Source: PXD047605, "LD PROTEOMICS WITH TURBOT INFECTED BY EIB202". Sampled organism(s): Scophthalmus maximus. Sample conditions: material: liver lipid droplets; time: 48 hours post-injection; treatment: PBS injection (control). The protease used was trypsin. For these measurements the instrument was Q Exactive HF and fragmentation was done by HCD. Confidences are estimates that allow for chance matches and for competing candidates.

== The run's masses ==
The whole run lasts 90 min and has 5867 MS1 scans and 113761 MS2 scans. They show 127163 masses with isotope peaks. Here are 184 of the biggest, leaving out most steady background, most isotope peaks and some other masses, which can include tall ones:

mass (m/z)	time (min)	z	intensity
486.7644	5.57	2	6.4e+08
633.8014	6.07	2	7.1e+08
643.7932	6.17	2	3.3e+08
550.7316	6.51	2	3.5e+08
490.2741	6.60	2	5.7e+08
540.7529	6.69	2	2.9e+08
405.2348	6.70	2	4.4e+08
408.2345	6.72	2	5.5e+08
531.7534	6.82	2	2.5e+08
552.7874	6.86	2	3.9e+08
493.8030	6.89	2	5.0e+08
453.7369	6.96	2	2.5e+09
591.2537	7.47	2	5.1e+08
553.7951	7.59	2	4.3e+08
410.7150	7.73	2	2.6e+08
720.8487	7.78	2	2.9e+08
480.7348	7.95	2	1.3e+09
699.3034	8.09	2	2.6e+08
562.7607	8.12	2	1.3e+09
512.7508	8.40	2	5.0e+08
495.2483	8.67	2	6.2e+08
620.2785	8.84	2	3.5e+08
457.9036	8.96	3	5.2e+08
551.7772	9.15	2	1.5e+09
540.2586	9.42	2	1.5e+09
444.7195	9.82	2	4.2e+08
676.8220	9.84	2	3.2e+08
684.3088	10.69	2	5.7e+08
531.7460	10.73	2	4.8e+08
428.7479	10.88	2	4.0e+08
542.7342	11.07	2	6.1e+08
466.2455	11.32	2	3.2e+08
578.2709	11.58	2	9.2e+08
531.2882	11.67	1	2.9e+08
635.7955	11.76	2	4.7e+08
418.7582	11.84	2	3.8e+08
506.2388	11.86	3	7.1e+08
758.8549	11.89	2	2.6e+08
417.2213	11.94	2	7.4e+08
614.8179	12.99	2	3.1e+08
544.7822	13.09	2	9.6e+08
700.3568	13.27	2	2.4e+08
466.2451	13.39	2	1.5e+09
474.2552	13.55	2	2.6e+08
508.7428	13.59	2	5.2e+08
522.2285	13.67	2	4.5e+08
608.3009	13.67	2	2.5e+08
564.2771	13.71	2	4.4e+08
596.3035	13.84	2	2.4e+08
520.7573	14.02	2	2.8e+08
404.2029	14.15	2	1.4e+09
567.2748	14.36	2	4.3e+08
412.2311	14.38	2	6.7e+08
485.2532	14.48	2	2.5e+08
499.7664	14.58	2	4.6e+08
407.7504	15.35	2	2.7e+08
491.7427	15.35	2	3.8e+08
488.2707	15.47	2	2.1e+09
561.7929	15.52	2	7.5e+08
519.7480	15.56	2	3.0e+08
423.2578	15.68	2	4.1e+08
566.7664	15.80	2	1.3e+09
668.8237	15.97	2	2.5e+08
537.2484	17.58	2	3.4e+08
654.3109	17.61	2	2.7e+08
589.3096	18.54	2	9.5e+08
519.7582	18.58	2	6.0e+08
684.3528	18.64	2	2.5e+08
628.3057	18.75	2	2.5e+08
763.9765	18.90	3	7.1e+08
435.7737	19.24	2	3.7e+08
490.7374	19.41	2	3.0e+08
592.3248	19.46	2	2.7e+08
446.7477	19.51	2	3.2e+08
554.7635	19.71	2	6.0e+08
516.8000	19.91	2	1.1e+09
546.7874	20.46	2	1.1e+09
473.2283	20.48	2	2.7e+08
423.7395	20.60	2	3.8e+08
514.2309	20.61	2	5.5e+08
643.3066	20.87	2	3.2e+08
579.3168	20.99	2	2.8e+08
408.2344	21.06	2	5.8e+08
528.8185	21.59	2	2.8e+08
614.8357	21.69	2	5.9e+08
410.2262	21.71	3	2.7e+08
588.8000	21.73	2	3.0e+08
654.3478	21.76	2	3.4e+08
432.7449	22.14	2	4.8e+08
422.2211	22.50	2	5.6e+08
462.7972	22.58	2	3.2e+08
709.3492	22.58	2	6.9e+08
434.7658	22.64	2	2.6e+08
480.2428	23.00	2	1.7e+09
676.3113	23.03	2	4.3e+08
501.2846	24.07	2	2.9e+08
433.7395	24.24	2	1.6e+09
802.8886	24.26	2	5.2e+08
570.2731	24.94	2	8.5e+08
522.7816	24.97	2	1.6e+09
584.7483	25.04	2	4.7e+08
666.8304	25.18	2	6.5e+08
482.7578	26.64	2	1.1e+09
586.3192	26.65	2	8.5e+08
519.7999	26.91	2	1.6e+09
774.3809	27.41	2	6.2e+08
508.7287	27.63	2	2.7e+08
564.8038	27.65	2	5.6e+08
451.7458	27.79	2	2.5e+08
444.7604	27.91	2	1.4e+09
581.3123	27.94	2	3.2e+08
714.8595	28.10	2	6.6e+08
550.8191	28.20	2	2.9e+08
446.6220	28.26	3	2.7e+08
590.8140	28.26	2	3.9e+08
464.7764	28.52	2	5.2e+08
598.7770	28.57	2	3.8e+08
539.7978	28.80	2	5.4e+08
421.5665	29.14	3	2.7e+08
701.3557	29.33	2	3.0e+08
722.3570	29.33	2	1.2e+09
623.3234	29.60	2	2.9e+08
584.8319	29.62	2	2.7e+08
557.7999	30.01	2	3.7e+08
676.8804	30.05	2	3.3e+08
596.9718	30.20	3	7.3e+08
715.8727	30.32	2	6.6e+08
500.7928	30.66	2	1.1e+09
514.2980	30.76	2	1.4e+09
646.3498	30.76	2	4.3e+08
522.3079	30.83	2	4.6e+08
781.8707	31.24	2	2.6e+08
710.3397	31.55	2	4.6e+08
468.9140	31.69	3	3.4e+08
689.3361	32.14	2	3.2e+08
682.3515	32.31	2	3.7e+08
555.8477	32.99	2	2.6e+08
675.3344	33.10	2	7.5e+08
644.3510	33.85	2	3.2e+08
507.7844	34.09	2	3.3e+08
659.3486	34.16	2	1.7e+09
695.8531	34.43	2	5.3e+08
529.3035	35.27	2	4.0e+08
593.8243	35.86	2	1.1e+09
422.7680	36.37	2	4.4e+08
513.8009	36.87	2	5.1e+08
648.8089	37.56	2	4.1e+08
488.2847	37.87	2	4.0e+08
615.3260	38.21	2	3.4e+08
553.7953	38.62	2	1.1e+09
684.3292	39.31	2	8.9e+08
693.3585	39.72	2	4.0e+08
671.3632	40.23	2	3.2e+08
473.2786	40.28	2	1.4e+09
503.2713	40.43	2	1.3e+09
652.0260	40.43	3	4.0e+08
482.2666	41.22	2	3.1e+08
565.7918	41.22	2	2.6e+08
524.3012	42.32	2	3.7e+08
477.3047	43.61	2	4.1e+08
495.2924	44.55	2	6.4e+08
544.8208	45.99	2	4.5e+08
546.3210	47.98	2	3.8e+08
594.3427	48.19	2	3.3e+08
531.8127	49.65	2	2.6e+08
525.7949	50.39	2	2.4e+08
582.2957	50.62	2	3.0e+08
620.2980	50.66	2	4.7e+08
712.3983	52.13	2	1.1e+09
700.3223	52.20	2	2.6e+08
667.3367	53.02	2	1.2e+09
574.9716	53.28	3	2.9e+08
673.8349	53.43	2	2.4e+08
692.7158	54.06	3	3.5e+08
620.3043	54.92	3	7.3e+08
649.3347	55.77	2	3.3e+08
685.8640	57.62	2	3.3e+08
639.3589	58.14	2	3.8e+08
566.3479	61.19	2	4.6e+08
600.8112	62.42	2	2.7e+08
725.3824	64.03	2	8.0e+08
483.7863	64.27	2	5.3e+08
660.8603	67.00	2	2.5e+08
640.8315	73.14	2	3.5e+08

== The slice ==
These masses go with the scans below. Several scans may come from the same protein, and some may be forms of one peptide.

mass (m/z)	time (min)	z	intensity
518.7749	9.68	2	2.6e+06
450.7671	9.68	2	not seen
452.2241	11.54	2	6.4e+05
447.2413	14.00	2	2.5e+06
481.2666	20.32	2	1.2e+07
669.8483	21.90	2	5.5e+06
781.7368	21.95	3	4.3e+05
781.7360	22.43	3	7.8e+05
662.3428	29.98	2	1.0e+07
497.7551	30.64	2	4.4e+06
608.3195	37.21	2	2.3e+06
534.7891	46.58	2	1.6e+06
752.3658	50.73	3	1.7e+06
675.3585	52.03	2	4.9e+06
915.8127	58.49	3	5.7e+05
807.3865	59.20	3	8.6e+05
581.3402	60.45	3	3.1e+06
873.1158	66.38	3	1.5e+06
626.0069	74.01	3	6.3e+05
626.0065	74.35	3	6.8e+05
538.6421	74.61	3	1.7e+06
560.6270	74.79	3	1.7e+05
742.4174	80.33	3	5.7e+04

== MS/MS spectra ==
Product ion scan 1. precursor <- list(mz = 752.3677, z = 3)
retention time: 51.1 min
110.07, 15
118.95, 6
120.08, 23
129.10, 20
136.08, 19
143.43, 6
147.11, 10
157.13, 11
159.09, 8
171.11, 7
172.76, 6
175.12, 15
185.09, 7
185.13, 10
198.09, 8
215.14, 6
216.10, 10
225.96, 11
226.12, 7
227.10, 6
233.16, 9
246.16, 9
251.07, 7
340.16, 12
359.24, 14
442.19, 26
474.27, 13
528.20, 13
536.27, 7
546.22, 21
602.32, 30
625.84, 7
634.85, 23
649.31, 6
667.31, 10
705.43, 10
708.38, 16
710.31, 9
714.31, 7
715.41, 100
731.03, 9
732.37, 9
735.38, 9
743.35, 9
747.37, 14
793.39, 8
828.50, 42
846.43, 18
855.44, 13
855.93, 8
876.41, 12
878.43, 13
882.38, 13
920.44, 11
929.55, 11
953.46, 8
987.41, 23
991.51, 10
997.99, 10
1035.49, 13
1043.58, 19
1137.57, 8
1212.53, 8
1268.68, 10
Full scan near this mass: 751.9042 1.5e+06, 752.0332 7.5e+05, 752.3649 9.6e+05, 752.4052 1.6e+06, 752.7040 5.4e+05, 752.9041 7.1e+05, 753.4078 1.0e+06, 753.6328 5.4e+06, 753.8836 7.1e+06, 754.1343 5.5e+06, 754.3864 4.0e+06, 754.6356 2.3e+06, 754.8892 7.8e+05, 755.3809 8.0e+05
Matched peaks: internal IA-CO = 157.13, y1 = 175.12, internal IA = 185.13, internal TI = 215.14, a3 = 216.10, internal QP = 226.12, y2 = 246.16, internal PGAN = 340.16, y3 = 359.24, internal PTQD = 442.19, y4 = 474.27, b6-H2O = 528.20, b6 = 546.22, y5 = 602.32, y12-H2O^2+ = 625.84, y12^2+ = 634.85, y6 = 715.41, y7 = 828.50, y16-H2O^2+ = 846.43, y16^2+ = 855.44, y8 = 929.55, b10 = 987.41, y19-NH3^2+ = 997.99, y9 = 1043.58, b13 = 1212.53, y12 = 1268.68
Sequences that fit:
* AN(deam)GSSQPTQDPGANTILQDIAR [0.98]
Protein: Eukaryotic translation elongation factor 1 delta b (guanine nucleotide exchange protein) (EEF1D, A0A8D3C0T4)

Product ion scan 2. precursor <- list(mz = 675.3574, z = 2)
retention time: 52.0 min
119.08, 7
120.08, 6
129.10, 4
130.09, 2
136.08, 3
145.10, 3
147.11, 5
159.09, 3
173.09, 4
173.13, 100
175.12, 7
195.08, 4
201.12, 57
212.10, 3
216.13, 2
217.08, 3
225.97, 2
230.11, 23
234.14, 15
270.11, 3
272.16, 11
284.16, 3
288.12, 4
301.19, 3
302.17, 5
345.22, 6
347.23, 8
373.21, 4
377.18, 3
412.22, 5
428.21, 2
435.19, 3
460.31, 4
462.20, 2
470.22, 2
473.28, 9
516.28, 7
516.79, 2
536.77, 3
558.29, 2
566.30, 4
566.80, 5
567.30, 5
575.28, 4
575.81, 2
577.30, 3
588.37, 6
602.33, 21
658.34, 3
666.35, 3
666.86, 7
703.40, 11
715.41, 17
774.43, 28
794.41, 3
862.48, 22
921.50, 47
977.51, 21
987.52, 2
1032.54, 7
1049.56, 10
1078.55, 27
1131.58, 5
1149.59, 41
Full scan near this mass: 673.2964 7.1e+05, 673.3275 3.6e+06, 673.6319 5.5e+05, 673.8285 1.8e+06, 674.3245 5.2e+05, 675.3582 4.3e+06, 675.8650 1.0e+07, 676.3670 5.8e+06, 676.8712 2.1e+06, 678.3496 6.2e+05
Matched peaks: F immonium = 120.08, internal AT-CO = 145.10, internal AT = 173.09, a2 = 173.13, y1 = 175.12, b2 = 201.12, internal TD = 217.08, internal ATD-H2O = 270.11, b3 = 272.16, internal ATD = 288.12, y3 = 345.22, b4 = 373.21, internal IEQG = 428.21, internal ATDF = 435.19, b5-H2O = 470.22, y4 = 473.28, y10-H2O^2+ = 566.30, y10-H2O^2+ isotope = 566.80, y10-H2O^2+ 2nd isotope = 567.30, y5 = 602.33, prec-H2O^2+ = 666.35, y6 = 715.41, y7 = 862.48, y8 = 977.51, y9 = 1078.55, y10-H2O = 1131.58, y10 = 1149.59
Sequences that fit:
* SIATDFIEQGIR [0.99]
Protein: Mitochondrial sodium/hydrogen exchanger NHA2 isoform 2 (SMAX5B_011498, A0A2U9BN71)

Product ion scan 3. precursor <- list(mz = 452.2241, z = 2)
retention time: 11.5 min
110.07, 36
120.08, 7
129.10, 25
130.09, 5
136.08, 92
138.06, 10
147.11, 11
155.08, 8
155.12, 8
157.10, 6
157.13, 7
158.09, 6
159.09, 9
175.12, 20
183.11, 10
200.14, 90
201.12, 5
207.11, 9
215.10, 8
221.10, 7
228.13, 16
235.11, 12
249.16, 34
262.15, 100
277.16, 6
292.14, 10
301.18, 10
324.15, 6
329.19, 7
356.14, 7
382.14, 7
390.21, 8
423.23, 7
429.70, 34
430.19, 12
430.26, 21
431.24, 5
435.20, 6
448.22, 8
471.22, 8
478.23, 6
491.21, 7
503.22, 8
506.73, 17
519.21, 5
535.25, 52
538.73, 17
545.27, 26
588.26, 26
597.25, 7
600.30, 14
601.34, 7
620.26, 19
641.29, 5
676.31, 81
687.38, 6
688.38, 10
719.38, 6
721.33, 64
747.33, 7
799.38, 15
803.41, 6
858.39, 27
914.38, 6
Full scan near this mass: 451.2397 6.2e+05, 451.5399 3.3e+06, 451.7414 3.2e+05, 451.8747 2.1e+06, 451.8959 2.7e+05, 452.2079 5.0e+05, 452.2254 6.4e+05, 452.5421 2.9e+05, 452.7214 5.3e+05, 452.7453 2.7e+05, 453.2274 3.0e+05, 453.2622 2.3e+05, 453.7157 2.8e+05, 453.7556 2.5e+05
Matched peaks: y1-NH3 = 158.09, y1 = 175.12, a2 = 200.14, y4-NH3^2+ = 207.11, b2 = 228.13, y3 = 329.19, y5 = 545.27, y6 = 676.31
Sequences that fit:
* NIMDTPGR [0.55]
Protein: Exocyst complex component 8 (F2P81_024454, A0A6A4RZP2), if the peptide is right

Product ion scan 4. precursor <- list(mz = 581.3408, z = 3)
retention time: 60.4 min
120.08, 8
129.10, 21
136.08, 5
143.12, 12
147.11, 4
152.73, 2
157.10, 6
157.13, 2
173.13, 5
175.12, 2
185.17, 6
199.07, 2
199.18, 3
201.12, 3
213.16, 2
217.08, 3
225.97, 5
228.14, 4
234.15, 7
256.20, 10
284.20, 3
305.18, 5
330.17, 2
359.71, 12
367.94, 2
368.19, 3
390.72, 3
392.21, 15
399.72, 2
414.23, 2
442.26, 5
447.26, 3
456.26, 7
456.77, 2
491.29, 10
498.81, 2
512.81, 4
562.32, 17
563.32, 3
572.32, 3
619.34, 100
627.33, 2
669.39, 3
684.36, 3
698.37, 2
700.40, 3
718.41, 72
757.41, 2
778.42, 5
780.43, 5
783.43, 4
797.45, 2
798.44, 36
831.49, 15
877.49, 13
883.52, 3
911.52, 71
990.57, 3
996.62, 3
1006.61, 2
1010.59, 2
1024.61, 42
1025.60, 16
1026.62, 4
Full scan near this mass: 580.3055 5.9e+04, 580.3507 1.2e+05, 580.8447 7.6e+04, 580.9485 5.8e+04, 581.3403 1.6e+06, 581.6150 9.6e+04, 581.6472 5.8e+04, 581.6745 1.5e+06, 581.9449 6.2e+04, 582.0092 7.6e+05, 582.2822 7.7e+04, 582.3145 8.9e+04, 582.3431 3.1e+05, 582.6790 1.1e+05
Matched peaks: y1-H2O = 129.10, y1 = 147.11, internal VG = 157.10, internal SL-CO = 173.13, internal IV-CO = 185.17, internal SL = 201.12, internal IV = 213.16, internal SE = 217.08, internal VGA = 228.14, y2 = 234.15, y3 = 305.18, internal LSE = 330.17, y8^2+ = 359.71, b8-H2O^2+ = 390.72, y4 = 392.21, b8^2+ = 399.72, b9-H2O^2+ = 447.26, b9^2+ = 456.26, y5 = 491.29, b10^2+ = 512.81, y6 = 562.32, y12-NH3^2+ = 572.32, y7 = 619.34, b7 = 669.39, y8-H2O = 700.40, y8 = 718.41, b8-H2O = 780.43, b8 = 798.44, y9 = 831.49, a9 = 883.52, b9 = 911.52, b10 = 1024.61
Sequences that fit:
* KVGPSLSELIVGAVSASK [0.99]
Protein: Histone H1 (F2P81_017864, A0A6A4S887)

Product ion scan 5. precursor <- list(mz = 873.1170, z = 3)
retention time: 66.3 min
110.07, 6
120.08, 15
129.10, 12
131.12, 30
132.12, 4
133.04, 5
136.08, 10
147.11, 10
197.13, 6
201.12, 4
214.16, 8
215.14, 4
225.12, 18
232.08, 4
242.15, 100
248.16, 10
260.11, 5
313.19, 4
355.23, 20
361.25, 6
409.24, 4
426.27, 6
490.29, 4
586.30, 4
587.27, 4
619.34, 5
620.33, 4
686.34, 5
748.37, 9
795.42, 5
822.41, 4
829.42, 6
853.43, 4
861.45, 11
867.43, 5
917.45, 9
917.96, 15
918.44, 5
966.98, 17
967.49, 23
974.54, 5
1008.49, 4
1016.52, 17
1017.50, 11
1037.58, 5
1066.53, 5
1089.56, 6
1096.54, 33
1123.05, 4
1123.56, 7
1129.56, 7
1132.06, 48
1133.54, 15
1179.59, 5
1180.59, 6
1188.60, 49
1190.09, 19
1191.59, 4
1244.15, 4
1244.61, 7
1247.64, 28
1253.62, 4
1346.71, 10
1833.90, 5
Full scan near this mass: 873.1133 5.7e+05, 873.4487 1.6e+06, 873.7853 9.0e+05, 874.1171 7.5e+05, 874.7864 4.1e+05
Matched peaks: y1-H2O = 129.10, C(cam) immonium = 133.04, y1 = 147.11, internal IT-H2O = 197.13, a2 = 214.16, internal IT = 215.14, b2-NH3 = 225.12, internal AC(cam) = 232.08, b2 = 242.15, y2 = 248.16, internal C(cam)V = 260.11, internal QIA = 313.19, b3 = 355.23, y3 = 361.25, b4-NH3 = 409.24, b4 = 426.27, y4 = 490.29, b5 = 586.30, y5 = 619.34, y6 = 748.37, y14^2+ = 795.42, b15^2+ = 822.41, y7 = 861.45, prec-NH3^3+ = 867.43, y16^2+ = 917.45, y16^2+ isotope = 917.96, y17^2+ = 966.98, y17^2+ isotope = 967.49, y8 = 974.54, y18^2+ = 1016.52, y9 = 1089.56, y19^2+ = 1096.54, y20-H2O^2+ = 1123.05, y20-H2O^2+ isotope = 1123.56, y20^2+ = 1132.06, y21-H2O^2+ = 1179.59, y21^2+ = 1188.60, y11 = 1247.64, b11-H2O = 1253.62, y12 = 1346.71, y16 = 1833.90
Sequences that fit:
* LQIAC(cam)VVEDDKVGTDLLEEEITK [0.99]
Protein: Eukaryotic translation elongation factor 1 delta b (guanine nucleotide exchange protein) (EEF1D, A0A8D3C0T4)

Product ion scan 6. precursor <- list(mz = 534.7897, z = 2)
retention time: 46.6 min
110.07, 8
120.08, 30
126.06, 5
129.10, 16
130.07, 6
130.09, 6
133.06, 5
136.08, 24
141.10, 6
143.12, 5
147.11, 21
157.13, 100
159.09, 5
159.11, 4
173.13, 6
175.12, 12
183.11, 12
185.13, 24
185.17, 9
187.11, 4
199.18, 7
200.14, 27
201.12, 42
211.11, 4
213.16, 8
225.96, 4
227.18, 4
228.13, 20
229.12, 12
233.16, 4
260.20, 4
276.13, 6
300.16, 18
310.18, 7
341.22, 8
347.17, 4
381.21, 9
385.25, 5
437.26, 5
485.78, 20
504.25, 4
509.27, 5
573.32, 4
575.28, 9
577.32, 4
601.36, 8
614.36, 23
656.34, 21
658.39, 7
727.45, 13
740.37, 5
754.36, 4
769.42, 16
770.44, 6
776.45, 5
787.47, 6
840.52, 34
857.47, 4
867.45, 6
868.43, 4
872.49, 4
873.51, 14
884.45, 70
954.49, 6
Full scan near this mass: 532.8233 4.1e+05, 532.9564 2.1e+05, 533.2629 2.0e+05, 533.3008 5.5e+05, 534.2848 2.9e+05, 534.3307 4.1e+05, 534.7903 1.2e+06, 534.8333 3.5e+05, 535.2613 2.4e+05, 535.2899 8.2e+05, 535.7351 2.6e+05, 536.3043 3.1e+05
Matched peaks: F immonium = 120.08, y1-H2O = 129.10, y1-NH3 = 130.09, Y immonium = 136.08, y1 = 147.11, a2 = 157.13, b2 = 185.13, internal ID-CO = 201.12, internal ID = 229.12, internal FQ = 276.13, b3 = 300.16, y2 = 310.18, internal FQA = 347.17, y3 = 381.21, internal DLFQ = 504.25, y4 = 509.27, y5 = 656.34, y6 = 769.42, y7 = 884.45
Sequences that fit:
* AIDLFQAYK [0.99]
Protein: Tyrosine-protein phosphatase non-receptor type 9 (ptpn9b, A0A8D3DEL7)

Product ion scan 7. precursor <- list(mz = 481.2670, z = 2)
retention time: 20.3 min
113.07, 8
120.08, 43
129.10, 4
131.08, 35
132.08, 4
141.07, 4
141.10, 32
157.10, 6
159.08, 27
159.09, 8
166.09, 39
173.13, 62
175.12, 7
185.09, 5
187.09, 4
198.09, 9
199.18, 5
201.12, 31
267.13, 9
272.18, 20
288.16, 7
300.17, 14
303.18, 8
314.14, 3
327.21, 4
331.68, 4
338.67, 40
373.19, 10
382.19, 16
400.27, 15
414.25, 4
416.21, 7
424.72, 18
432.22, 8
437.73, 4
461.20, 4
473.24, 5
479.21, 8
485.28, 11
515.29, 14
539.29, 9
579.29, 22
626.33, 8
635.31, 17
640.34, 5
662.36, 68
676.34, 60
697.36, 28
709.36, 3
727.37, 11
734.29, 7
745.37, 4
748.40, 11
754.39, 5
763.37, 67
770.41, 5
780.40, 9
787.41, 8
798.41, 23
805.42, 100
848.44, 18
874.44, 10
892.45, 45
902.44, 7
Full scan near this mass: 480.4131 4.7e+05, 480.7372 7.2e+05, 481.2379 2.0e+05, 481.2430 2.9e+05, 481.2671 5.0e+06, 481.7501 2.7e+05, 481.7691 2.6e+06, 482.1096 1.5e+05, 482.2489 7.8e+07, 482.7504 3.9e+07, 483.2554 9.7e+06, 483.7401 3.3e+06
Matched peaks: F immonium = 120.08, W immonium = 159.09, y1 = 175.12, y2 = 272.18, b2 = 300.17, y5^2+ = 331.68, y3 = 400.27, y6-NH3^2+ = 416.21, y6^2+ = 424.72, y4 = 515.29, y5 = 662.36, b6 = 787.41, y6 = 848.44
Sequences that fit:
* IWFDKPR [0.90]
Protein: Eukaryotic translation elongation factor 1 delta b (guanine nucleotide exchange protein) (EEF1D, A0A8D3C0T4)

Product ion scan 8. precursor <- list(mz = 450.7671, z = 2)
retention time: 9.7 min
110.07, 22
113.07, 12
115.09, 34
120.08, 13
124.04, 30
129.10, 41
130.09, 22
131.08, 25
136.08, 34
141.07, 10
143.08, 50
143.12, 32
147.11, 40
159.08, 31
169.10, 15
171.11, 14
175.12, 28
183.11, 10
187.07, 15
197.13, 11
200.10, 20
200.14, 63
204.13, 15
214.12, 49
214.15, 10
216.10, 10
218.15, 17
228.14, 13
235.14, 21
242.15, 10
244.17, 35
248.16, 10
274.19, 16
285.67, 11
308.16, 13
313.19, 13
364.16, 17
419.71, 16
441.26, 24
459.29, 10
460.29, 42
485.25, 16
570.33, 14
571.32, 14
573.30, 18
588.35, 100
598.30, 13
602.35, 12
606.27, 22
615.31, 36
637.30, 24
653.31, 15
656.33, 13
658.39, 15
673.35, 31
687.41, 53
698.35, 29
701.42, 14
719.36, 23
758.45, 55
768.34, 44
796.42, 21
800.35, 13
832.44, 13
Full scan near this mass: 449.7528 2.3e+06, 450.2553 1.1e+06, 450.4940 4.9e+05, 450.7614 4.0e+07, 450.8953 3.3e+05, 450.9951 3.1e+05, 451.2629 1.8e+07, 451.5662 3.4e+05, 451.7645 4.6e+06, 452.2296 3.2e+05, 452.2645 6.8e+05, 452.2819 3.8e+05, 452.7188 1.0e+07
Matched peaks: a2 = 115.09, b2 = 143.08, y1 = 175.12, b3 = 214.12, internal AAV = 242.15, y5-H2O^2+ = 285.67, b4 = 313.19, y4 = 460.29, y5-H2O = 570.33, y5-NH3 = 571.32, y5 = 588.35, y6 = 687.41, y7 = 758.45
Sequences that fit:
* AAAVQTAIR [0.99]
Protein: Exocyst complex component 8 (F2P81_024454, A0A6A4RZP2)

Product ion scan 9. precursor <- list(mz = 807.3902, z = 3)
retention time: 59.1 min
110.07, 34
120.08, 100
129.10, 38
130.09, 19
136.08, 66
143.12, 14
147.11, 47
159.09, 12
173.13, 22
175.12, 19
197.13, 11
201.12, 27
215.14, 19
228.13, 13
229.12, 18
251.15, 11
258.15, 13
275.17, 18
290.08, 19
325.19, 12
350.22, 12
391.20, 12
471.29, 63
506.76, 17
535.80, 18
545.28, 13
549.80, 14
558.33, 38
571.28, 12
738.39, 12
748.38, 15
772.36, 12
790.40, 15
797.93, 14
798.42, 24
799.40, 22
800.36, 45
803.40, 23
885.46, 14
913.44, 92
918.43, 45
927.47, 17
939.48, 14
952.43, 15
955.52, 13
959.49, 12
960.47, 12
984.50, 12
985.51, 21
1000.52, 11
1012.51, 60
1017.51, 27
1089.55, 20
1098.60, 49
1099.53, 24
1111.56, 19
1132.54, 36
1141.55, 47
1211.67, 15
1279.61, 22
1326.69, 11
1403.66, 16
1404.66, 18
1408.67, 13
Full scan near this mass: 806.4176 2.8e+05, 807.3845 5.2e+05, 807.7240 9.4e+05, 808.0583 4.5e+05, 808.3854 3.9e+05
Matched peaks: H immonium = 110.07, F immonium = 120.08, y1-H2O = 129.10, y1-NH3 = 130.09, Y immonium = 136.08, y1 = 147.11, internal PV = 197.13, internal DL-CO = 201.12, internal VQ = 228.13, internal DL = 229.12, b2 = 251.15, y2-NH3 = 258.15, y2 = 275.17, internal PVQ = 325.19, b3 = 350.22, y4 = 471.29, b9^2+ = 506.76, y5 = 558.33, b10^2+ = 571.28, a7 = 772.36, b7 = 800.36, y7 = 803.40, b8 = 913.44, y8 = 918.43, b9 = 1012.51, y9 = 1017.51, y10 = 1132.54, b10 = 1141.55, y11 = 1279.61, b12 = 1403.66, b12 isotope = 1404.66, y12 = 1408.67
Sequences that fit:
* HLVYN(deam)GDLVEFDVDNMSPVQK [0.90]
Protein: Exocyst complex component 8 (F2P81_024454, A0A6A4RZP2)

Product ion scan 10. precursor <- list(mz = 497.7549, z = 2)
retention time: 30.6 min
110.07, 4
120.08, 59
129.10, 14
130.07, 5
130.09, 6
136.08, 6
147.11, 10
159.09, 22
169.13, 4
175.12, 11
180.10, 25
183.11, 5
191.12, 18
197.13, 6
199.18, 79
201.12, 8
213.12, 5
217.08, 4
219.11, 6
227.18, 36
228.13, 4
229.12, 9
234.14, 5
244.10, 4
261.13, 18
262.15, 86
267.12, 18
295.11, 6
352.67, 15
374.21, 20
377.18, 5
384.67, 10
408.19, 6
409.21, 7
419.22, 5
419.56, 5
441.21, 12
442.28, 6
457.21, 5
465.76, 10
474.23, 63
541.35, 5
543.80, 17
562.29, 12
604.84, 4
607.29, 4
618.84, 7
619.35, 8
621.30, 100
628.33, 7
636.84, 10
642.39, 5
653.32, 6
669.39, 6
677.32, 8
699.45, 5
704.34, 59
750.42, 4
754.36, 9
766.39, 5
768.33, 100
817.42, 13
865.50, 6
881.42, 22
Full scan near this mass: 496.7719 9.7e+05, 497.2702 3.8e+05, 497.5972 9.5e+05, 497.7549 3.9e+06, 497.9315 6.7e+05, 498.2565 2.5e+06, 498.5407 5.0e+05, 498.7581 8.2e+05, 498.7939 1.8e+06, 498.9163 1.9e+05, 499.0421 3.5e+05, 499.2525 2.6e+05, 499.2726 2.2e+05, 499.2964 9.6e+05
Matched peaks: F immonium = 120.08, y1 = 175.12, a2 = 199.18, b2 = 227.18, internal LM(ox) = 261.13, y2 = 262.15, internal M(ox)F-CO = 267.12, internal M(ox)F = 295.11, y6-CH4SO^2+ = 352.67, b3 = 374.21, y3 = 377.18, y6^2+ = 384.67, internal LM(ox)F = 408.19, y7-CH4SO^2+ = 409.21, y7^2+ = 441.21, y4-NH3 = 457.21, prec-CH4SO^2+ = 465.76, y4 = 474.23, y5 = 621.30, y6-CH4SO = 704.34, y6 = 768.33, y7-CH4SO = 817.42, y7 = 881.42
Sequences that fit:
* ILM(ox)FPDSR [0.99]
Protein: Exocyst complex component 8 (F2P81_024454, A0A6A4RZP2)

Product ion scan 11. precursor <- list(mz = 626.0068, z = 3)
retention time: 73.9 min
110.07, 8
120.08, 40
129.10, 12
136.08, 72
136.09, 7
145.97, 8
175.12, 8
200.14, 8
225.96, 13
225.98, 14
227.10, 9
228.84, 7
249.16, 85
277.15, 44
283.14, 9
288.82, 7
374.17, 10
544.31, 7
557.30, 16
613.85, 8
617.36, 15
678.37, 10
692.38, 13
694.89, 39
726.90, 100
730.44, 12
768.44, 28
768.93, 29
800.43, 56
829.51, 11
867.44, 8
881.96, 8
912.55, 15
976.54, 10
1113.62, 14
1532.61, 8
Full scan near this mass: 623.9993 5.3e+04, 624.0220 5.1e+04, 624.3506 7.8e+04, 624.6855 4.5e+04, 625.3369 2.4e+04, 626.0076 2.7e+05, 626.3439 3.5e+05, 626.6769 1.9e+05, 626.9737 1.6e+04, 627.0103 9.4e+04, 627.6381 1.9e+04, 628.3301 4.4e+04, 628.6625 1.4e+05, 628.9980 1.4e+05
Matched peaks: H immonium = 110.07, F immonium = 120.08, Y immonium = 136.08, y1 = 175.12, internal PE = 227.10, a2 = 249.16, b2 = 277.15, internal FPE = 374.17, y9^2+ = 557.30, y10^2+ = 613.85, y5 = 617.36, y11^2+ = 678.37, y12^2+ = 726.90, y6 = 730.44, y13-CH4SO^2+ = 768.44, y13-CH4SO^2+ isotope = 768.93, y13^2+ = 800.43, y7 = 829.51, y14^2+ = 881.96, y8 = 976.54, y9 = 1113.62
Sequences that fit:
* LYFPELHM(ox)VLLESLR [0.99]
Protein: Exocyst complex component 8 (F2P81_024454, A0A6A4RZP2)

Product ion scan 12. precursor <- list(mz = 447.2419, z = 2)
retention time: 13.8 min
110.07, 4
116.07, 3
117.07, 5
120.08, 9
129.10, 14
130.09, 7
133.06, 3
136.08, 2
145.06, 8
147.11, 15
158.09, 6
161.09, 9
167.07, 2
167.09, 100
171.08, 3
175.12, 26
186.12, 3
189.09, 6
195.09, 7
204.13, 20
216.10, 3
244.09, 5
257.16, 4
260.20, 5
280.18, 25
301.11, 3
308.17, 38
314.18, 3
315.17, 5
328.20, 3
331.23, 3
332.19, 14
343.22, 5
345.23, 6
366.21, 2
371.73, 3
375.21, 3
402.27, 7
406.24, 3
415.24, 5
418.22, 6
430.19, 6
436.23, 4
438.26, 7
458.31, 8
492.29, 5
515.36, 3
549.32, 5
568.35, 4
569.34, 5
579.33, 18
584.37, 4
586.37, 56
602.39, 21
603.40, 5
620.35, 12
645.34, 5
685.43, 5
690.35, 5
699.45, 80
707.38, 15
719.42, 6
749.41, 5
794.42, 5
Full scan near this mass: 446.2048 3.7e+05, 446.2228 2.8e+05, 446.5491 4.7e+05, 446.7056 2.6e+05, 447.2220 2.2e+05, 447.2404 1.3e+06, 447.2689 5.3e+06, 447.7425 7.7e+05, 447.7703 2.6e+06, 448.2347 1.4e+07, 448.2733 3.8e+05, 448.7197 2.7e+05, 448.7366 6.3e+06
Matched peaks: a2 = 117.07, y1-H2O = 129.10, y1-NH3 = 130.09, b2 = 145.06, y1 = 147.11, y2 = 260.20, y3 = 331.23, y7-CH4SO^2+ = 343.22, y7-H2O^2+ = 366.21, y7^2+ = 375.21, y4 = 402.27, prec-CH4SO^2+ = 415.24, y5 = 515.36, y6-H2O = 584.37, y6 = 602.39, y7-CH4SO = 685.43, y7 = 749.41
Sequences that fit:
* SGM(ox)SLAALK [0.90]
Protein: Histone H1 (F2P81_017864, A0A6A4S887)
Probable second peptide in the scan: TSQSFGLR, 2+, precursor 448.23. Ions: y1 = 175.12, b2 = 189.09, y4 = 492.29, y5 = 579.33, y6 = 707.38, y7 = 794.42

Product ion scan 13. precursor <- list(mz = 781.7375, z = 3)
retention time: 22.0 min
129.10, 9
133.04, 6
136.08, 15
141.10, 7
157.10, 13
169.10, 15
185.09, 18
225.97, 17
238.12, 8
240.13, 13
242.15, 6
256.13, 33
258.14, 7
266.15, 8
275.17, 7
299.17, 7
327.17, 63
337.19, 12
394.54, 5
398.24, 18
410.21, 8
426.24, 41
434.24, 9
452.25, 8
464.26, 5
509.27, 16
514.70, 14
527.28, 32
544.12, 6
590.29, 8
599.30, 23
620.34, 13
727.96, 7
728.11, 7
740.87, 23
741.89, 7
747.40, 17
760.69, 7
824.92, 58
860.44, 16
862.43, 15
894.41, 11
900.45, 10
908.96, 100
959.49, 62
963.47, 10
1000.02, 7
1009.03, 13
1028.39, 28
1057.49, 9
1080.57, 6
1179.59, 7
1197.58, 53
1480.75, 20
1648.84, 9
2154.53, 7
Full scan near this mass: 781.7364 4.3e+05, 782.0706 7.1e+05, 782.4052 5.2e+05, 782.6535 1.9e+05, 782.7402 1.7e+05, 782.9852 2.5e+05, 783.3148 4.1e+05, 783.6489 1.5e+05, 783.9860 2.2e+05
Matched peaks: y1-H2O = 129.10, internal PA-CO = 141.10, a2 = 157.10, internal PA = 169.10, b2 = 185.09, b3-H2O = 238.12, internal PAA = 240.13, internal AAV = 242.15, b3 = 256.13, y2-NH3 = 258.14, internal PAP = 266.15, y2 = 275.17, a4 = 299.17, b4 = 327.17, internal PAPA = 337.19, a5 = 398.24, b5 = 426.24, internal PAPAP = 434.24, internal PAPSV = 452.25, b6-H2O = 509.27, b6 = 527.28, y11-H2O^2+ = 590.29, y11^2+ = 599.30, y14^2+ = 740.87, y7 = 747.40, y16^2+ = 824.92, y17^2+ = 860.44, y8 = 862.43, y18-NH3^2+ = 900.45, y18^2+ = 908.96, y19^2+ = 959.49, y9 = 963.47, y20-H2O^2+ = 1000.02, y20^2+ = 1009.03, y11 = 1197.58, y14 = 1480.75, y16 = 1648.84
Sequences that fit:
* SPAAVTPAPAPSVPHTN(deam)GTSVQQK [0.99]
Protein: Eukaryotic translation elongation factor 1 delta b (guanine nucleotide exchange protein) (EEF1D, A0A8D3C0T4)

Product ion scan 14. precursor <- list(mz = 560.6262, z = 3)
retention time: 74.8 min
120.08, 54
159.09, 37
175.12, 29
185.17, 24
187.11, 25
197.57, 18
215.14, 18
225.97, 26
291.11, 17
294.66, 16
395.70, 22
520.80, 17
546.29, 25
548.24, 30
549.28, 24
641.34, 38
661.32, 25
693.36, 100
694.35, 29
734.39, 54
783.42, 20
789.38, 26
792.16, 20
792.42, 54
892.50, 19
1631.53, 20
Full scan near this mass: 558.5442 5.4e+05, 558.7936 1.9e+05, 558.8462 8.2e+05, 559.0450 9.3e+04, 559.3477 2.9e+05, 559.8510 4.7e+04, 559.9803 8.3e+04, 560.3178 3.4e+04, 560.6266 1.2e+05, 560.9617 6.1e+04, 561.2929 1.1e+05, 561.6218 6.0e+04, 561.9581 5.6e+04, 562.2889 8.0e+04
Matched peaks: F immonium = 120.08, y1 = 175.12, y4 = 546.29, b5 = 548.24, b6 = 661.32, y5 = 693.36, b7 = 789.38, y6 = 792.42
Sequences that fit:
* LSM(ox)EAIQVVFEELR [0.98]
Protein: Vacuolar protein-sorting-associated protein 25 (F2P81_022616, A0A2U9CN98)

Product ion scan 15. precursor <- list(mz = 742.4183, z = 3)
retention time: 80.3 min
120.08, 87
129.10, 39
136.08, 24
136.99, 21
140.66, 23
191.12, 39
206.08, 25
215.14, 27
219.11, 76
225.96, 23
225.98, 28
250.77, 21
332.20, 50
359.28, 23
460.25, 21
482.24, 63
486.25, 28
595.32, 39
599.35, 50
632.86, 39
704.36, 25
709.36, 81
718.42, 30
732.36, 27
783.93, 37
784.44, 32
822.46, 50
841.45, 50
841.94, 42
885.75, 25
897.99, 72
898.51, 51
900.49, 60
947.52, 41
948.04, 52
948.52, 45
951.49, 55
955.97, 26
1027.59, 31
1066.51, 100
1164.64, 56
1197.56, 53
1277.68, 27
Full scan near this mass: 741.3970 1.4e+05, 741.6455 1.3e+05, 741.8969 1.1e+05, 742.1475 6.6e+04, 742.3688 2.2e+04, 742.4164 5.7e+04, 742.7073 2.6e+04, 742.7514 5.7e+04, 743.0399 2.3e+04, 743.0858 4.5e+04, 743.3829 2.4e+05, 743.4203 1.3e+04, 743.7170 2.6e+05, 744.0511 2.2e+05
Matched peaks: F immonium = 120.08, a2 = 191.12, b2 = 219.11, b3 = 332.20, y5 = 599.35, y14^2+ = 783.93, y15^2+ = 841.45, y16^2+ = 897.99, y17^2+ = 947.52, b9 = 948.52, y9 = 1027.59, y10 = 1164.64
Sequences that fit:
* AFIVLN(deam)AAFLHDTVLPVVER [0.85]
Protein: Exocyst complex component 8 (F2P81_024454, A0A6A4RZP2)

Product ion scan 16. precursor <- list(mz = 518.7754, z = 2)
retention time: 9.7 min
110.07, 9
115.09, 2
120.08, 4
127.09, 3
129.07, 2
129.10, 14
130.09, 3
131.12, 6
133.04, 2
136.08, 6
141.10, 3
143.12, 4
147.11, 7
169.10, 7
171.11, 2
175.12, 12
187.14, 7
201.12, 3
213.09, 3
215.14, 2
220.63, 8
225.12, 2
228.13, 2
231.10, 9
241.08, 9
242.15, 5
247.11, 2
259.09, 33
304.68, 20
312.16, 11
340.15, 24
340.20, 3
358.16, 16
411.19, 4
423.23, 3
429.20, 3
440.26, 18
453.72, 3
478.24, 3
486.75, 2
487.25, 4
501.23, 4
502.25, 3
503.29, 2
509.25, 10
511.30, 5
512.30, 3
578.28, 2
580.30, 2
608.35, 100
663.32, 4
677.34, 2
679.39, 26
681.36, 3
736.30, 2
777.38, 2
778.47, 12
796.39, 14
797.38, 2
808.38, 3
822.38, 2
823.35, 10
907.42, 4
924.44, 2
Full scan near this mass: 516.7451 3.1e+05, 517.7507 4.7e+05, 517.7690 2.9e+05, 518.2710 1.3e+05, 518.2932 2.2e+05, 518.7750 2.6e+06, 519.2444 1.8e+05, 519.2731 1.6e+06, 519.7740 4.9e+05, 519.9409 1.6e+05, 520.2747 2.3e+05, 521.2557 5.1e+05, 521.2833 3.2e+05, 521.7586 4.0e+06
Matched peaks: internal AP-CO = 141.10, internal VA-CO = 143.12, internal AP = 169.10, internal VA = 171.11, y1 = 175.12, a2 = 231.10, b2-H2O = 241.08, b2 = 259.09, y6^2+ = 304.68, b3-H2O = 340.15, y7^2+ = 340.20, b3 = 358.16, b4-H2O = 411.19, y4-NH3 = 423.23, b4 = 429.20, y4 = 440.26, y5 = 511.30, y6 = 608.35, y7 = 679.39
Sequences that fit:
* EEVAPAPPAR [0.99]
Protein: Exocyst complex component 8 (F2P81_024454, A0A6A4RZP2)

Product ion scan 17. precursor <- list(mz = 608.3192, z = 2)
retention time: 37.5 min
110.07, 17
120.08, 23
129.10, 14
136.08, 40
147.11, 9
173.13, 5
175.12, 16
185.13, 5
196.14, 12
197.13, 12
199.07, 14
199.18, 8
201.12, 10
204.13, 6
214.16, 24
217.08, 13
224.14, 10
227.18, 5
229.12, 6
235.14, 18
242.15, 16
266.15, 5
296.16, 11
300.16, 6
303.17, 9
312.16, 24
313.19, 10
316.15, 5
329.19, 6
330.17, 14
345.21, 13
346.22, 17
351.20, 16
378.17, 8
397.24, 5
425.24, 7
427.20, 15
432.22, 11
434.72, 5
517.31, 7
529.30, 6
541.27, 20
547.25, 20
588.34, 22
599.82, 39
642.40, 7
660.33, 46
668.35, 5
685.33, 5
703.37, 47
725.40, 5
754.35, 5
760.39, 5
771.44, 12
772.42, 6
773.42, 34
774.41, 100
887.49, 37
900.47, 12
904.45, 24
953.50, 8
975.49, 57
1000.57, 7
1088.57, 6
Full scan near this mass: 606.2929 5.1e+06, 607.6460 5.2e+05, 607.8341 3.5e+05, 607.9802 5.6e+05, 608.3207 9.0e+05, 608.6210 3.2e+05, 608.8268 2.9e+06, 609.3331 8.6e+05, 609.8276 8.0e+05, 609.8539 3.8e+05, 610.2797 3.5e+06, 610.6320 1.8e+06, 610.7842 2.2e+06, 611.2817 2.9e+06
Matched peaks: y1 = 175.12, y6-NH3^2+ = 313.19, b3 = 316.15, y3 = 329.19, y5 = 529.30, y6 = 642.40, y7 = 771.44, y8 = 900.47
Sequences that fit:
* SDLEELSLGPR [0.90]
Protein: ADP-ribosylation factor interacting protein 2b (arfip2b, A0A8D3B855)
Probable second peptide in the scan: QLAMILDEQR, 2+, precursor 608.82. Ions: b2 = 242.15, y3 = 432.22, y4 = 547.25, y5 = 660.33, y6 = 773.42, y7 = 904.45, y8 = 975.49, y9 = 1088.57

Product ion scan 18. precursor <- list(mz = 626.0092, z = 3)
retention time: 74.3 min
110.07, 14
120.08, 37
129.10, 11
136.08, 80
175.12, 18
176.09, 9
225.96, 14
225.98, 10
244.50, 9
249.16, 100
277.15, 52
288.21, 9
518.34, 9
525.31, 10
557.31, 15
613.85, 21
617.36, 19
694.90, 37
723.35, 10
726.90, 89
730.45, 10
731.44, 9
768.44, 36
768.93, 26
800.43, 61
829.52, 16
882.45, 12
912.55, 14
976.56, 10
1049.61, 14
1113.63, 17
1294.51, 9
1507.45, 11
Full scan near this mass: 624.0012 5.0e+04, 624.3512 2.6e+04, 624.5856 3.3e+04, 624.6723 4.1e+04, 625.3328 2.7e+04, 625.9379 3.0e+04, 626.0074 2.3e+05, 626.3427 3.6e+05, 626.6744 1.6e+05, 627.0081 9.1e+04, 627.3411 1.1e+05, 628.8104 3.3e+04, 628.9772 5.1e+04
The same precursor as scan 11 and at about the same time. Shared peaks include scan 11's y6, y7, y8, y9, y9^2+, y10^2+, y12^2+ and y13^2+.
Matched peaks: H immonium = 110.07, F immonium = 120.08, Y immonium = 136.08, y1 = 175.12, a2 = 249.16, b2 = 277.15, y2 = 288.21, y9-CH4SO^2+ = 525.31, y9^2+ = 557.31, y10^2+ = 613.85, y5 = 617.36, y12-CH4SO^2+ = 694.90, internal PELHM(ox)V = 723.35, y12^2+ = 726.90, y6 = 730.45, y13^2+ = 800.43, y7 = 829.52, b7-H2O = 882.45, y8-CH4SO = 912.55, y8 = 976.56, y9-CH4SO = 1049.61, y9 = 1113.63
Sequences that fit:
* LYFPELHM(ox)VLLESLR [0.99]
Protein: Exocyst complex component 8 (F2P81_024454, A0A6A4RZP2)

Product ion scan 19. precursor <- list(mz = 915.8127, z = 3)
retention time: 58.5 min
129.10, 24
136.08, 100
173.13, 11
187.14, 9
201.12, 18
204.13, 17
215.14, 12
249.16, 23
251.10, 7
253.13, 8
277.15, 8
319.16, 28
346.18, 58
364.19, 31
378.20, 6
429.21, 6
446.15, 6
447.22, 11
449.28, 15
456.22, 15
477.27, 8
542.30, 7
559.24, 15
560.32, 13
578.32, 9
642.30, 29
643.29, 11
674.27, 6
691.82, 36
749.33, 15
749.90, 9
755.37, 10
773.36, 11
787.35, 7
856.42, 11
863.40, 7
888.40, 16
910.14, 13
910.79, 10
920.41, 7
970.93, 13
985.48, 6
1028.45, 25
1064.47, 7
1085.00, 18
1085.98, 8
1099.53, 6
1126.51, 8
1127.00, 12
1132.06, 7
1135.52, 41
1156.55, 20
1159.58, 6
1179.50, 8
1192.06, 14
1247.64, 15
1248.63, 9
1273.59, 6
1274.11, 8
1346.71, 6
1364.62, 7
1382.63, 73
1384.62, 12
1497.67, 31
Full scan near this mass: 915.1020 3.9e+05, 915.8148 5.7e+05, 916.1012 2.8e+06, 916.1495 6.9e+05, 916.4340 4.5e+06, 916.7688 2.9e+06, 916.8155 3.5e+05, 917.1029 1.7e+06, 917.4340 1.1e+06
Against scan 5, this peptide measures about 128.09 Da heavier. Shared peaks include that scan's y11, y12 and y20^2+.
Matched peaks: y1-H2O = 129.10, b13^2+ = 749.90, prec-NH3^3+ = 910.14, y20^2+ = 1132.06, y11 = 1247.64, y12 = 1346.71
Sequences that fit:
* KLQIAC(cam)VVEDDKVGTDLLEEEITK [0.60]
Protein: Eukaryotic translation elongation factor 1 delta b (guanine nucleotide exchange protein) (EEF1D, A0A8D3C0T4), if the peptide is right

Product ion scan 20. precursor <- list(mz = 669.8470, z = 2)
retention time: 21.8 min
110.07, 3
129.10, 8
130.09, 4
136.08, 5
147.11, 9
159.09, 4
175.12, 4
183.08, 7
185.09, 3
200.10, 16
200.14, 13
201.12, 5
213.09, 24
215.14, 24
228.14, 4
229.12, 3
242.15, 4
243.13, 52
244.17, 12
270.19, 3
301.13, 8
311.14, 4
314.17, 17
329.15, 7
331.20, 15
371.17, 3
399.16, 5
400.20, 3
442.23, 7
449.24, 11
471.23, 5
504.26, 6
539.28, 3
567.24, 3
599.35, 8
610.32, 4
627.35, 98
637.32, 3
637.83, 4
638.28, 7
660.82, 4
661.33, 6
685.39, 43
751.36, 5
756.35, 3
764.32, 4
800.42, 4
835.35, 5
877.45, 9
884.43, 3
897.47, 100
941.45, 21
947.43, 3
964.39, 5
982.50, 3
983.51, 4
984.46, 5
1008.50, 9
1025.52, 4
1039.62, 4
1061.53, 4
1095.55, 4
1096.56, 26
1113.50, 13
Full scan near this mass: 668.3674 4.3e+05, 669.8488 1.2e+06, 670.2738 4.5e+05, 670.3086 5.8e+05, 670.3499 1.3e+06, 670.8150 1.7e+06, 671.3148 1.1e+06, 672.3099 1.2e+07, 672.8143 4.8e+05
Matched peaks: y1-H2O = 129.10, y1-NH3 = 130.09, y1 = 147.11, internal PD-CO = 185.09, internal AQ = 200.10, internal PD = 213.09, a2 = 215.14, b2 = 243.13, internal EAQ-H2O = 311.14, b3 = 314.17, internal EAQ = 329.15, b4 = 442.23, y8^2+ = 449.24, y9-H2O^2+ = 504.26, b5 = 539.28, internal PDPEQ = 567.24, internal PDPEQA = 638.28, prec-NH3^2+ = 661.33, y6 = 685.39, b7 = 751.36, y7 = 800.42, y8 = 897.47, y9-NH3 = 1008.50, y9 = 1025.52, y10 = 1096.56
Sequences that fit:
* IEAQPDPEQALK [0.99]
Protein: Mitochondrial sodium/hydrogen exchanger NHA2 isoform 2 (SMAX5B_011498, A0A2U9BN71)

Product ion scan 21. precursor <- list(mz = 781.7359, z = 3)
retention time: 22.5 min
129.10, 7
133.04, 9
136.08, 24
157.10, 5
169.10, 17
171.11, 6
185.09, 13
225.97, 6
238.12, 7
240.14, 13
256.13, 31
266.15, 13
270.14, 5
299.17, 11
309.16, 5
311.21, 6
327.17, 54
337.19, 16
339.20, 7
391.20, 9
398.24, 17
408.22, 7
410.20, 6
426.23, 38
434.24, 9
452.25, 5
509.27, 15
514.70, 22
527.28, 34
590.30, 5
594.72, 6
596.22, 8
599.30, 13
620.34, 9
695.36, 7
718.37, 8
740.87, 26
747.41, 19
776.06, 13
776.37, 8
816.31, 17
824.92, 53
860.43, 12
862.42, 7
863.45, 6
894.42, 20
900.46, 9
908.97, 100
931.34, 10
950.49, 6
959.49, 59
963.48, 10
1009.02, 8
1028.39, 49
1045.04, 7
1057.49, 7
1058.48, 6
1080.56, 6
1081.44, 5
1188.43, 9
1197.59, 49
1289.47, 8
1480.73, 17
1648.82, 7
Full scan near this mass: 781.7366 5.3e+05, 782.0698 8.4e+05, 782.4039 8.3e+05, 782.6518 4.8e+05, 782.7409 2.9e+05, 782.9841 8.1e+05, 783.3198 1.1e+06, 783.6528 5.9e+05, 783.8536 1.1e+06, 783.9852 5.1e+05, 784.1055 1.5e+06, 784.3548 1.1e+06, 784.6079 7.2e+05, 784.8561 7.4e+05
The same precursor as scan 13 and at about the same time. The peaks in common include that scan's y14, y14^2+, y16, y16^2+, y17^2+, y18^2+, y19^2+ and y20^2+.
Matched peaks: y1-H2O = 129.10, a2 = 157.10, internal PA = 169.10, internal AV = 171.11, b2 = 185.09, b3-H2O = 238.12, internal PAA = 240.14, b3 = 256.13, internal PAP = 266.15, internal TPA = 270.14, a4 = 299.17, b4-H2O = 309.16, b4 = 327.17, y6-NH3^2+ = 337.19, internal PAAV = 339.20, a5 = 398.24, b5-H2O = 408.22, b5 = 426.23, internal PAPAP = 434.24, internal PAPSV = 452.25, b6-H2O = 509.27, b6 = 527.28, y11-H2O^2+ = 590.30, y11^2+ = 599.30, b8 = 695.36, y14^2+ = 740.87, y7 = 747.41, prec-NH3^3+ = 776.06, y16^2+ = 824.92, y17^2+ = 860.43, y8 = 862.42, y18-NH3^2+ = 900.46, y18^2+ = 908.97, y19-H2O^2+ = 950.49, y19^2+ = 959.49, y9 = 963.48, y20^2+ = 1009.02, y11 = 1197.59, y14 = 1480.73, y16 = 1648.82
Sequences that fit:
* SPAAVTPAPAPSVPHTN(deam)GTSVQQK [0.98]
Protein: Eukaryotic translation elongation factor 1 delta b (guanine nucleotide exchange protein) (EEF1D, A0A8D3C0T4)

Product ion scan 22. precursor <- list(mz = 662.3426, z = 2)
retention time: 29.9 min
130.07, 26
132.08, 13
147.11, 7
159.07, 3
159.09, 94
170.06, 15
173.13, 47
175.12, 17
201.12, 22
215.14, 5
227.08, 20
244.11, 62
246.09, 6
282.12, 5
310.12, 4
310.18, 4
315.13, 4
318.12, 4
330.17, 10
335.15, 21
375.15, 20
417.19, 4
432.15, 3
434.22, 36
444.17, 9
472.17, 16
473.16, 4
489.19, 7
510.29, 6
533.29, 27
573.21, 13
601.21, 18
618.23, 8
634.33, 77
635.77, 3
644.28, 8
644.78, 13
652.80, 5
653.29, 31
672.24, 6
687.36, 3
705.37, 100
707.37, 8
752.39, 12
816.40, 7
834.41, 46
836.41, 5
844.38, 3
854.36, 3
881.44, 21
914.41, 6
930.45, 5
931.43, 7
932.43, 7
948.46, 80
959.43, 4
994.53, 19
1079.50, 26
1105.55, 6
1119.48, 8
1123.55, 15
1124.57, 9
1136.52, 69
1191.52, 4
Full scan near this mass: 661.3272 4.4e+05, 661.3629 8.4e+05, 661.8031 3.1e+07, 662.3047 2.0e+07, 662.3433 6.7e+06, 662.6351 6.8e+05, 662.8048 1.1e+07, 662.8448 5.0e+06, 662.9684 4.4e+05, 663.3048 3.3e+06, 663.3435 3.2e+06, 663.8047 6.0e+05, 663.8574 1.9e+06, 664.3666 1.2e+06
Matched peaks: y1 = 147.11, a2 = 173.13, b2 = 201.12, y2 = 310.18, b3 = 330.17, y4 = 510.29, y6 = 752.39, y7 = 881.44, y8 = 994.53, y9-H2O = 1105.55, y9 = 1123.55
Sequences that fit:
* SLELENQSLYK [0.90]
Protein: Eukaryotic translation elongation factor 1 delta b (guanine nucleotide exchange protein) (EEF1D, A0A8D3C0T4)

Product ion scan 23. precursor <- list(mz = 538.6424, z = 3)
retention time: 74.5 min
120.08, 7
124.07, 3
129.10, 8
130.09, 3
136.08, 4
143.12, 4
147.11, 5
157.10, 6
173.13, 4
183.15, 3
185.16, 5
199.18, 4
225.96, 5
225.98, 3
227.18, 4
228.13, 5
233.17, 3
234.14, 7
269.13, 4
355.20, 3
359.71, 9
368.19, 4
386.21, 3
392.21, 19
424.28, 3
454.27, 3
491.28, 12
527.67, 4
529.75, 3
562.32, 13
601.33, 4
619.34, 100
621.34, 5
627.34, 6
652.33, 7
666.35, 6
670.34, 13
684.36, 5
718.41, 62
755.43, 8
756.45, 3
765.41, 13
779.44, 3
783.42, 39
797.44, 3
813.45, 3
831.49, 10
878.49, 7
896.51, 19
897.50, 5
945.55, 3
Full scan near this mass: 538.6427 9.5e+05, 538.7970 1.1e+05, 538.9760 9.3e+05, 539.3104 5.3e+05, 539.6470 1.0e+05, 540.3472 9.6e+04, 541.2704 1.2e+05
Relative to scan 4, the neutral mass is about 128.10 Da lighter. The peaks in common include scan 4's y2, y4, y5, y6, y7, y8, y8^2+ and y9. Shifted by that mass: scan 4's b8 to 670.34 (b7 here), b9 to 783.42 (b8 here), b10 to 896.51 (b9 here).
Matched peaks: a2 = 129.10, y1-NH3 = 130.09, y1 = 147.11, b2 = 157.10, internal LI-CO = 199.18, internal LI = 227.18, internal VGA = 228.13, y2 = 234.14, internal GPSL = 355.20, y8^2+ = 359.71, y4 = 392.21, b5 = 454.27, y5 = 491.28, y6 = 562.32, y7-H2O = 601.33, y7 = 619.34, b7-H2O = 652.33, b7 = 670.34, y8 = 718.41, a8 = 755.43, b8-H2O = 765.41, b8 = 783.42, y9 = 831.49, b9-H2O = 878.49, b9 = 896.51
Sequences that fit:
* VGPSLSELIVGAVSASK [0.99]
Protein: Histone H1 (F2P81_017864, A0A6A4S887)

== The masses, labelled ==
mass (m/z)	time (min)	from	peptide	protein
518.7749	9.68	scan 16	EEVAPAPPAR	Exocyst complex component 8 (A0A6A4RZP2)
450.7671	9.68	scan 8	AAAVQTAIR	Exocyst complex component 8 (A0A6A4RZP2)
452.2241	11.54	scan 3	NIMDTPGR (uncertain)	Exocyst complex component 8 (A0A6A4RZP2), if the peptide is right
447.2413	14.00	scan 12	SGM(ox)SLAALK	Histone H1 (A0A6A4S887)
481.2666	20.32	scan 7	IWFDKPR	EEF1D
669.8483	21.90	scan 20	IEAQPDPEQALK	Mitochondrial sodium/hydrogen exchanger NHA2 isoform 2 (A0A2U9BN71)
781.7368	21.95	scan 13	SPAAVTPAPAPSVPHTN(deam)GTSVQQK	EEF1D
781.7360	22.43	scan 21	SPAAVTPAPAPSVPHTN(deam)GTSVQQK	EEF1D
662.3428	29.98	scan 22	SLELENQSLYK	EEF1D
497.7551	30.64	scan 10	ILM(ox)FPDSR	Exocyst complex component 8 (A0A6A4RZP2)
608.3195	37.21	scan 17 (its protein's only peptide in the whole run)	SDLEELSLGPR	arfip2b (rests on one peptide)
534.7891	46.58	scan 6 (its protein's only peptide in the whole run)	AIDLFQAYK	ptpn9b (rests on one peptide)
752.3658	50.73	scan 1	AN(deam)GSSQPTQDPGANTILQDIAR	EEF1D
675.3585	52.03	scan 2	SIATDFIEQGIR	Mitochondrial sodium/hydrogen exchanger NHA2 isoform 2 (A0A2U9BN71)
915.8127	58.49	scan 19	KLQIAC(cam)VVEDDKVGTDLLEEEITK (uncertain)	EEF1D, if the peptide is right
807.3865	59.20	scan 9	HLVYN(deam)GDLVEFDVDNMSPVQK	Exocyst complex component 8 (A0A6A4RZP2)
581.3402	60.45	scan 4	KVGPSLSELIVGAVSASK	Histone H1 (A0A6A4S887)
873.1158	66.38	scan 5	LQIAC(cam)VVEDDKVGTDLLEEEITK	EEF1D
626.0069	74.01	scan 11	LYFPELHM(ox)VLLESLR	Exocyst complex component 8 (A0A6A4RZP2)
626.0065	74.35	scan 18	LYFPELHM(ox)VLLESLR	Exocyst complex component 8 (A0A6A4RZP2)
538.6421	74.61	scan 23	VGPSLSELIVGAVSASK	Histone H1 (A0A6A4S887)
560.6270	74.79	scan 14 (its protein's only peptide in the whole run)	LSM(ox)EAIQVVFEELR	Vacuolar protein-sorting-associated protein 25 (A0A2U9CN98) (rests on one peptide)
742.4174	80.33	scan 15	AFIVLN(deam)AAFLHDTVLPVVER	Exocyst complex component 8 (A0A6A4RZP2)

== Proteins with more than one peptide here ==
- Scans 1, 5, 7, 13, 21 and 22: 5 peptides of Eukaryotic translation elongation factor 1 delta b (guanine nucleotide exchange protein) (EEF1D, A0A8D3C0T4). These scans cover residues 422-428, 440-461, 511-521, 543-566 and 669-691 of its 718 residues. Scan 19 may belong here too.
- Scans 2 and 20: 2 peptides of Mitochondrial sodium/hydrogen exchanger NHA2 isoform 2 (SMAX5B_011498, A0A2U9BN71). These scans cover residues 219-230 and 248-259 of its 768 residues.
- Scans 4, 12 and 23: 3 peptides of Histone H1 (F2P81_017864, A0A6A4S887). These scans cover residues 84-101 and 104-112 of its 185 residues.
- Scans 8, 9, 10, 11, 15, 16 and 18: 6 peptides of Exocyst complex component 8 (F2P81_024454, A0A6A4RZP2). These scans cover residues 148-168, 221-228, 261-270, 420-428, 617-631 and 655-674 of its 708 residues. Scan 3 may belong here too.